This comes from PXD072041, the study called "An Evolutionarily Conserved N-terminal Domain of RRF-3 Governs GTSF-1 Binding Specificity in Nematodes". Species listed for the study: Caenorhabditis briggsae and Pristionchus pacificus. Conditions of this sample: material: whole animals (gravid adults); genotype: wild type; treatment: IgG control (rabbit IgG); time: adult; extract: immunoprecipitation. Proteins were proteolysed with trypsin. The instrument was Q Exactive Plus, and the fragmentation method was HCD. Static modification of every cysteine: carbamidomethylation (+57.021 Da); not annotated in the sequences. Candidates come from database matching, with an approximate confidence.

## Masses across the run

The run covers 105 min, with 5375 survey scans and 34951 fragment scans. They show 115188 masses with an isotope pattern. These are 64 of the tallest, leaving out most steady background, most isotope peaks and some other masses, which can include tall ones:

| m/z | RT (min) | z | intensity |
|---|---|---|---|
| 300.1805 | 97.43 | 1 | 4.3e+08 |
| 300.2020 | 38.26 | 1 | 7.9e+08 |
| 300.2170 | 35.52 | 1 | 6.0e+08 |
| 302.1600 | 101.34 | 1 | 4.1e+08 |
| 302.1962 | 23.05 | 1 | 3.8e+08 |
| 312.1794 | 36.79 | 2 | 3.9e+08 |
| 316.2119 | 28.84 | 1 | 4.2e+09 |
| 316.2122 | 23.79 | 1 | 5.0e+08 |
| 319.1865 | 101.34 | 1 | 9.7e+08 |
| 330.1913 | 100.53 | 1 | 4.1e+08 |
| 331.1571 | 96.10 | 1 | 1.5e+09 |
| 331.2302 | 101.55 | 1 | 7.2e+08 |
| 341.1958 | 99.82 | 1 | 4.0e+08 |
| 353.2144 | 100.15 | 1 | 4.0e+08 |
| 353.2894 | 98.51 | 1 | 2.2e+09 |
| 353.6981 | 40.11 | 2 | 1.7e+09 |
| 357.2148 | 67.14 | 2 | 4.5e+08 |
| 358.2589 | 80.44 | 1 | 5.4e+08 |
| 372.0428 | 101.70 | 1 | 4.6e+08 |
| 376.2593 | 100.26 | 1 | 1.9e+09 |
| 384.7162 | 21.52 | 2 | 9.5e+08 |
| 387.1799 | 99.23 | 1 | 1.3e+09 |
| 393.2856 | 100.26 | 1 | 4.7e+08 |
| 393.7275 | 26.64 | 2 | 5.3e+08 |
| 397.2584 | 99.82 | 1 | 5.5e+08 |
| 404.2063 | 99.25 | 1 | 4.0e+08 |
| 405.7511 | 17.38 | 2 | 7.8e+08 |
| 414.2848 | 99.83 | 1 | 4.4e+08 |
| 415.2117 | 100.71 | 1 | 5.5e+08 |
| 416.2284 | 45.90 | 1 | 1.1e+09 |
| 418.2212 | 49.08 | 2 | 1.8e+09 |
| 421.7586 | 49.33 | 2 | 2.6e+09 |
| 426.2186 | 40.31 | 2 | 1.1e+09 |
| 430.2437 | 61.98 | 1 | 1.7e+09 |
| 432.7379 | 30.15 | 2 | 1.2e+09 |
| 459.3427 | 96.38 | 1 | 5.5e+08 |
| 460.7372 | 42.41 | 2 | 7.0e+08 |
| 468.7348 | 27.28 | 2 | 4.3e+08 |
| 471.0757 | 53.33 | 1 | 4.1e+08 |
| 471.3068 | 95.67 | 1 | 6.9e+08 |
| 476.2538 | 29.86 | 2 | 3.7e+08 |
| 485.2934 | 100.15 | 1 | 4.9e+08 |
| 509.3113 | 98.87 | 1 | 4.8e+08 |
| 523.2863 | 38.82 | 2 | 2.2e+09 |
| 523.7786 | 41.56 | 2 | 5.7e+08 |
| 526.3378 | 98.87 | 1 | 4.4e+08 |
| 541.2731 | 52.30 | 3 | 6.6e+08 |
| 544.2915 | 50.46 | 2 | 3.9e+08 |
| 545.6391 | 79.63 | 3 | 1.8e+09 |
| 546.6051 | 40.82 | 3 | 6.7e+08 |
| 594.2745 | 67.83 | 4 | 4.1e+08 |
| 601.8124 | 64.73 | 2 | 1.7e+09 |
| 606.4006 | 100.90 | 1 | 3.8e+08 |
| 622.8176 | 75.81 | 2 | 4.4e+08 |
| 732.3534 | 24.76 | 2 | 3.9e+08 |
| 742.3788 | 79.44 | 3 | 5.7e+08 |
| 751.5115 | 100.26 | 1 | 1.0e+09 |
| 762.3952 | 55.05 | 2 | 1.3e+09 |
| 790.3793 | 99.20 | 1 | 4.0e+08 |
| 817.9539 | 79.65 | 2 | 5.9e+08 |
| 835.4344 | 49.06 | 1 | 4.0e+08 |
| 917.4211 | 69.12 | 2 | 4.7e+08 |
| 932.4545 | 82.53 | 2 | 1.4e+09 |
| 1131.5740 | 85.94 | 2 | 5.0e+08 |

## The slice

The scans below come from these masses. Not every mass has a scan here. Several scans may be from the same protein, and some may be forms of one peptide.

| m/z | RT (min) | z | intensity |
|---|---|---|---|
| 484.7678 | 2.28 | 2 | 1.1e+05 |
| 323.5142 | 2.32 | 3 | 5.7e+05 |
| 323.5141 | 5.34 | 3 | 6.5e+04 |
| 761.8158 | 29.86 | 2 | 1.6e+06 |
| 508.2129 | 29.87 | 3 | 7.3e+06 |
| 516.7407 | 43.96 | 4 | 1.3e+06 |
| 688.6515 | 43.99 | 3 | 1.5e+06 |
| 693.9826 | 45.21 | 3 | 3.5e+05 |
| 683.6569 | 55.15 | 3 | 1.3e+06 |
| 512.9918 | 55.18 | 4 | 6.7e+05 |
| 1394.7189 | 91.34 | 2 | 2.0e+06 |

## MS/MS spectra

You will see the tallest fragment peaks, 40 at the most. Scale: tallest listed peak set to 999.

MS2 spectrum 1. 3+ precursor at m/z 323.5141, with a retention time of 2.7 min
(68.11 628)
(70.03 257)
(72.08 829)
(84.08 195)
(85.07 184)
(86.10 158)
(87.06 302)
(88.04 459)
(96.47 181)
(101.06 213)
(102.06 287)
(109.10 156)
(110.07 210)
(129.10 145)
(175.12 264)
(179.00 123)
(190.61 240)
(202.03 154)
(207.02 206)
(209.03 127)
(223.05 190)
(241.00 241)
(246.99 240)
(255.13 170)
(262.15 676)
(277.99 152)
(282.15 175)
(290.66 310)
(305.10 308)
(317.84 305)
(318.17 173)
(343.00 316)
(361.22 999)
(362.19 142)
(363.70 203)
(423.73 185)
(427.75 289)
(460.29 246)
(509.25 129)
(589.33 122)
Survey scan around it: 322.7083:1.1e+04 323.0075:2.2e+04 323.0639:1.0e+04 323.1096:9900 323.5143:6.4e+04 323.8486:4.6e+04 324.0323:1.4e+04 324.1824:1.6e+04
Potential peptides:
* NKHEVVSR - 99%
From: Uncharacterized protein (WBGene00111438, A0A454XUG5, Pristionchus pacificus)
Peak identities: 72.08 -> V immonium, 84.08 -> K-17 immonium, 87.06 -> a(1), 102.06 -> E immonium, 110.07 -> H immonium, 175.12 -> y(1), 190.61 -> b(3)^2+, 255.13 -> b(4)^2+, 262.15 -> y(2), 317.84 -> precursor-17^3+, 361.22 -> y(3), 362.19 -> b(3)-18, 363.70 -> y(6)^2+, 427.75 -> y(7)^2+, 460.29 -> y(4), 509.25 -> b(4), 589.33 -> y(5)

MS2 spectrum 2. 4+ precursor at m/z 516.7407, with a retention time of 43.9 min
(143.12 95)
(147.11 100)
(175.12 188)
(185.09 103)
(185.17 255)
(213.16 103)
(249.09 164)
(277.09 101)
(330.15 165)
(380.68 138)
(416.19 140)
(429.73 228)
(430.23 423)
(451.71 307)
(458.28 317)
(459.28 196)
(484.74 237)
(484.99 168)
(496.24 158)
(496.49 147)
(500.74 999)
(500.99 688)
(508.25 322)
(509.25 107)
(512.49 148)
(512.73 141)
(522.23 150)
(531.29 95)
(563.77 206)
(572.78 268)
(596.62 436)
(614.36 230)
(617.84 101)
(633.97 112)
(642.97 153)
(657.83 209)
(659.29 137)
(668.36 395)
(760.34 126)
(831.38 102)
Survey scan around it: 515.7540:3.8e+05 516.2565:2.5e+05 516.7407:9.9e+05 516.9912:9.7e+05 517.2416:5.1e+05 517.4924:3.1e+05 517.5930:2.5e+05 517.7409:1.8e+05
Potential peptides:
* M(ox)ESEEKGIELAATHEM(ox)AR - 99%
From: Uncharacterized protein (WBGene00111438, A0A454XUG5, Pristionchus pacificus)
Peak identities: 175.12 -> y(1), 249.09 -> a(2), 277.09 -> b(2), 330.15 -> y(5)^2+, 380.68 -> y(6)^2+, 416.19 -> y(7)^2+, 451.71 -> y(8)^2+, 500.74 -> precursor-64^4+, 500.99 -> precursor-64^4+ 13C, 508.25 -> y(9)^2+, 512.49 -> precursor-17^4+, 522.23 -> y(4), 563.77 -> y(10)-18^2+, 572.78 -> y(10)^2+, 596.62 -> y(16)^3+, 657.83 -> y(12)^2+, 760.34 -> y(6), 831.38 -> y(7)

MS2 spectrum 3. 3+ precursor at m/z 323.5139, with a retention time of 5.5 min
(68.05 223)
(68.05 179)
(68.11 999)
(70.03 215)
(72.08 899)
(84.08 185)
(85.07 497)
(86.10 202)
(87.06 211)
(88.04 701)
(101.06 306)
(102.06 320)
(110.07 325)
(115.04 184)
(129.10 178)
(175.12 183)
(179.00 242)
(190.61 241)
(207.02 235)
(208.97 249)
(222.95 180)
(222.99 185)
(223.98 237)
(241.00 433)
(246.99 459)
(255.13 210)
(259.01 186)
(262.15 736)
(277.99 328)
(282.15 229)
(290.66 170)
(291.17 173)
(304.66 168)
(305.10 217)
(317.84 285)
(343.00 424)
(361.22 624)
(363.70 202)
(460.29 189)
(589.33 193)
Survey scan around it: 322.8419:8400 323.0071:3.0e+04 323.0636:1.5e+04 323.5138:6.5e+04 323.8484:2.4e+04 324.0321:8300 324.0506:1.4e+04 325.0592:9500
The same precursor as scan 1, but 3 min later. The peaks in common include scan 1's b(3)^2+, b(4)^2+, y(1), y(2), y(3), y(4), y(5) and y(6)^2+.
Potential peptides:
* NKHEVVSR - 99%
From: Uncharacterized protein (WBGene00111438, A0A454XUG5, Pristionchus pacificus)
Peak identities: 72.08 -> V immonium, 84.08 -> K-17 immonium, 87.06 -> a(1), 102.06 -> E immonium, 110.07 -> H immonium, 175.12 -> y(1), 190.61 -> b(3)^2+, 255.13 -> b(4)^2+, 262.15 -> y(2), 304.66 -> b(5)^2+, 317.84 -> precursor-17^3+, 361.22 -> y(3), 363.70 -> y(6)^2+, 460.29 -> y(4), 589.33 -> y(5)

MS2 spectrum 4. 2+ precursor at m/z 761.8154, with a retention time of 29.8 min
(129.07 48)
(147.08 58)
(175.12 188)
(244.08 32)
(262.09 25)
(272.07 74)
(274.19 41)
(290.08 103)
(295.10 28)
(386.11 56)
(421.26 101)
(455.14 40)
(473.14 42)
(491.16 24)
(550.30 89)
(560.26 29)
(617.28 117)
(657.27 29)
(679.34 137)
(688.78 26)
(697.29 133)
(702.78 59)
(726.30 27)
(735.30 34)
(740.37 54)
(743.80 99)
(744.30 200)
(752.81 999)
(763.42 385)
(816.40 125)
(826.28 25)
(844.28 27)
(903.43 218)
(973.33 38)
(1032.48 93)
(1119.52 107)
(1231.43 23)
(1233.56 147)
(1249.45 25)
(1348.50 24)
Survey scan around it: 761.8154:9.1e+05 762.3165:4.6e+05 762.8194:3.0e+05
Potential peptides:
* ECNSESHEEFVR - 99%
From: Uncharacterized protein (WBGene00111438, A0A454XUG5, Pristionchus pacificus)
Peak identities: 175.12 -> y(1), 262.09 -> a(2), 272.07 -> b(2)-18, 274.19 -> y(2), 290.08 -> b(2), 386.11 -> b(3)-18, 421.26 -> y(3), 473.14 -> b(4)-18, 491.16 -> b(4), 550.30 -> y(4), 560.26 -> y(9)^2+, 617.28 -> y(10)^2+, 679.34 -> y(5), 688.78 -> y(11)-17^2+, 697.29 -> y(11)^2+, 752.81 -> precursor-18^2+, 816.40 -> y(6), 826.28 -> b(7)-18, 844.28 -> b(7), 903.43 -> y(7), 973.33 -> b(8), 1032.48 -> y(8), 1119.52 -> y(9), 1231.43 -> b(10)-18, 1233.56 -> y(10), 1249.45 -> b(10), 1348.50 -> b(11)

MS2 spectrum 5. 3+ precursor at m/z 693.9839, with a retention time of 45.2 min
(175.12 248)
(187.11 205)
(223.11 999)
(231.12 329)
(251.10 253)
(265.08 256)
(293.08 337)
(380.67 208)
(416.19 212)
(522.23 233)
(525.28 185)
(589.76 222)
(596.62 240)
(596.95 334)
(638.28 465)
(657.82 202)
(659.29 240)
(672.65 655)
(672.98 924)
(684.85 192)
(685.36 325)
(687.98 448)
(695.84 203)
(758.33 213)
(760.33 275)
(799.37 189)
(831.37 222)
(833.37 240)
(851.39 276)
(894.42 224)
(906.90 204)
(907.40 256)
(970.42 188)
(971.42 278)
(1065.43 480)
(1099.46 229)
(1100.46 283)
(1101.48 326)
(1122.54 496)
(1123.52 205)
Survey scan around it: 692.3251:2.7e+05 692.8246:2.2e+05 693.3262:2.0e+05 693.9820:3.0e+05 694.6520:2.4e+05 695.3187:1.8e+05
Relative to scan 2, the neutral mass is about 16.00 Da heavier. Recurring here: scan 2's y(1), y(4), y(6), y(6)^2+, y(7), y(7)^2+, y(12)^2+ and y(16)^3+. Shifted by that mass: that scan's b(2) to 293.08.
Potential peptides:
* M(diox)ESEEKGIELAATHEM(ox)AR - 85%
From: Uncharacterized protein (WBGene00111438, A0A454XUG5, Pristionchus pacificus)
Peak identities: 175.12 -> y(1), 265.08 -> a(2), 293.08 -> b(2), 380.67 -> y(6)^2+, 416.19 -> y(7)^2+, 522.23 -> y(4), 589.76 -> b(10)^2+, 596.62 -> y(16)^3+, 596.95 -> y(16)^3+ 13C, 657.82 -> y(12)^2+, 659.29 -> y(5), 687.98 -> precursor-18^3+, 760.33 -> y(6), 831.37 -> y(7), 894.42 -> y(16)^2+, 1065.43 -> b(9)

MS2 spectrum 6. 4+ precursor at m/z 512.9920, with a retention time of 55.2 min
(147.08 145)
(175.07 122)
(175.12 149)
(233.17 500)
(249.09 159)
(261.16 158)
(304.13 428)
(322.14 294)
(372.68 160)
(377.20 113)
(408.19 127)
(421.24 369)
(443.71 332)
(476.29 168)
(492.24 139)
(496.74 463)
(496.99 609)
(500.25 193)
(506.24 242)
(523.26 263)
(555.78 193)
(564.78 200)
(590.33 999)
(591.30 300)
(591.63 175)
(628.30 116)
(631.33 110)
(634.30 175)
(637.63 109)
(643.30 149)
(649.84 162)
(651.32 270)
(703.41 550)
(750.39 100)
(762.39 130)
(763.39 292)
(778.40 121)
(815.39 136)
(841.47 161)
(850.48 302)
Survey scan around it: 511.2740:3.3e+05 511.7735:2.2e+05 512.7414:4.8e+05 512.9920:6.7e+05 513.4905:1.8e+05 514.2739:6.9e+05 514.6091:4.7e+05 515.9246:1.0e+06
Potential peptides:
* M(ox)ESEEKGIELAATHEMAR isolated at M+1 - 99%
From: Uncharacterized protein (WBGene00111438, A0A454XUG5, Pristionchus pacificus)
Peak identities: 175.12 -> y(1), 249.09 -> a(2), 372.68 -> y(6)^2+, 377.20 -> y(3), 408.19 -> y(7)^2+, 443.71 -> y(8)^2+, 496.74 -> precursor-64^4+, 496.99 -> precursor-64^4+ 13C, 500.25 -> y(9)^2+, 506.24 -> y(4), 555.78 -> y(10)-18^2+, 564.78 -> y(10)^2+, 591.30 -> y(16)^3+, 634.30 -> y(17)^3+, 643.30 -> y(5), 649.84 -> y(12)^2+, 778.40 -> y(14)^2+, 815.39 -> y(7)

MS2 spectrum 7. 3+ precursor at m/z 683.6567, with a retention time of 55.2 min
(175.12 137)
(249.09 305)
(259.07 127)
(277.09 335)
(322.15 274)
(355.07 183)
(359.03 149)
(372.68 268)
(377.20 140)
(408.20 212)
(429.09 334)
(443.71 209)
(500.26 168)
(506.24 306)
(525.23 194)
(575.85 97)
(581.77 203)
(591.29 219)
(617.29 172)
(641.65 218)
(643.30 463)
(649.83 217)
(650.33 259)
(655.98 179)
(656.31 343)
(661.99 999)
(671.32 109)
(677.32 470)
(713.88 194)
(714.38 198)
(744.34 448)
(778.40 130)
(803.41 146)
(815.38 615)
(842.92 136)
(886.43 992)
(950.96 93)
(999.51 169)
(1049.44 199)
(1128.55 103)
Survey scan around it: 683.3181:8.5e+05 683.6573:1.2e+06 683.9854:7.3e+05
Potential peptides:
* M(ox)ESEEKGIELAATHEMAR isolated at M+1 - 99%
From: Uncharacterized protein (WBGene00111438, A0A454XUG5, Pristionchus pacificus)
Peak identities: 175.12 -> y(1), 249.09 -> a(2), 259.07 -> b(2)-18, 277.09 -> b(2), 322.15 -> y(5)^2+, 372.68 -> y(6)^2+, 377.20 -> y(3), 408.20 -> y(7)^2+, 443.71 -> y(8)^2+, 500.26 -> y(9)^2+, 506.24 -> y(4), 525.23 -> b(9)^2+, 581.77 -> b(10)^2+, 591.29 -> y(16)^3+, 617.29 -> b(11)^2+, 643.30 -> y(5), 649.83 -> y(12)^2+, 650.33 -> y(12)^2+ 13C, 661.99 -> precursor-64^3+, 677.32 -> precursor-18^3+, 713.88 -> y(13)^2+, 714.38 -> y(13)^2+ 13C, 744.34 -> y(6), 778.40 -> y(14)^2+, 815.38 -> y(7), 842.92 -> y(15)^2+, 950.96 -> y(17)^2+, 999.51 -> y(9), 1049.44 -> b(9), 1128.55 -> y(10)

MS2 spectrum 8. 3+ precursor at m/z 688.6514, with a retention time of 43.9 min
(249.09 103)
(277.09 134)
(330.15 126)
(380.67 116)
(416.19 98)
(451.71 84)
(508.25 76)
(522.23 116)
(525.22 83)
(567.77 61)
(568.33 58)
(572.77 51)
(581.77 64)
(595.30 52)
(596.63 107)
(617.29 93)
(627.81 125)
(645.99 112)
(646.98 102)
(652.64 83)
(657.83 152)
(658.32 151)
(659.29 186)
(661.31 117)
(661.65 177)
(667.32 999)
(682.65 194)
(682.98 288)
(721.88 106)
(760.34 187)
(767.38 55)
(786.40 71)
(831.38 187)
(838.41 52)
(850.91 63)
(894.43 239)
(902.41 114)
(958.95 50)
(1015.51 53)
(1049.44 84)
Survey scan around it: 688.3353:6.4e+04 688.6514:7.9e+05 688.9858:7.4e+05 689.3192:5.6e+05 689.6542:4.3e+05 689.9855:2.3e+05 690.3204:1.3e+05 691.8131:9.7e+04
The same neutral mass as scan 2, in a different charge state and at about the same time. The peaks in common include that scan's y(6)^2+, y(7), y(7)^2+, y(8)^2+, y(9)^2+, y(10)^2+, y(12)^2+ and y(16)^3+.
Potential peptides:
* M(ox)ESEEKGIELAATHEM(ox)AR - 99%
From: Uncharacterized protein (WBGene00111438, A0A454XUG5, Pristionchus pacificus)
Peak identities: 249.09 -> a(2), 277.09 -> b(2), 330.15 -> y(5)^2+, 380.67 -> y(6)^2+, 416.19 -> y(7)^2+, 451.71 -> y(8)^2+, 508.25 -> y(9)^2+, 522.23 -> y(4), 525.22 -> b(9)^2+, 572.77 -> y(10)^2+, 581.77 -> b(10)^2+, 595.30 -> y(5)-64, 596.63 -> y(16)^3+, 617.29 -> b(11)^2+, 657.83 -> y(12)^2+, 659.29 -> y(5), 667.32 -> precursor-64^3+, 682.65 -> precursor-18^3+, 682.98 -> precursor-17^3+, 721.88 -> y(13)^2+, 760.34 -> y(6), 767.38 -> y(7)-64, 786.40 -> y(14)^2+, 831.38 -> y(7), 838.41 -> y(8)-64, 850.91 -> y(15)^2+, 894.43 -> y(16)^2+, 902.41 -> y(8), 958.95 -> y(17)^2+, 1015.51 -> y(9), 1049.44 -> b(9)

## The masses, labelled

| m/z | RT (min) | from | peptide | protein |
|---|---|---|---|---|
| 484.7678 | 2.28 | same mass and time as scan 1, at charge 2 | NKHEVVSR | Uncharacterized protein (A0A454XUG5) |
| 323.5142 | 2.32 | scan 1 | NKHEVVSR | Uncharacterized protein (A0A454XUG5) |
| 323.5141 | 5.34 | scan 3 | NKHEVVSR | Uncharacterized protein (A0A454XUG5) |
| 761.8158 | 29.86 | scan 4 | ECNSESHEEFVR | Uncharacterized protein (A0A454XUG5) |
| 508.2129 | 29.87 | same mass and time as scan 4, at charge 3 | ECNSESHEEFVR | Uncharacterized protein (A0A454XUG5) |
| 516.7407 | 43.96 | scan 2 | M(ox)ESEEKGIELAATHEM(ox)AR | Uncharacterized protein (A0A454XUG5) |
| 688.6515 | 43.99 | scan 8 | M(ox)ESEEKGIELAATHEM(ox)AR | Uncharacterized protein (A0A454XUG5) |
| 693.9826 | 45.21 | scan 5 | M(diox)ESEEKGIELAATHEM(ox)AR | Uncharacterized protein (A0A454XUG5) |
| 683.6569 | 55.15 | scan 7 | M(ox)ESEEKGIELAATHEMAR isolated at M+1 | Uncharacterized protein (A0A454XUG5) |
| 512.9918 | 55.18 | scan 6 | M(ox)ESEEKGIELAATHEMAR isolated at M+1 | Uncharacterized protein (A0A454XUG5) |
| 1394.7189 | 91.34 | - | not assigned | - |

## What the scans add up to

- Scans 1, 2, 3, 4, 5, 6, 7 and 8: 3 peptides of Uncharacterized protein (WBGene00111438, A0A454XUG5, Pristionchus pacificus). These scans cover residues 360-367, 376-393 and 412-423 of its 1709 residues.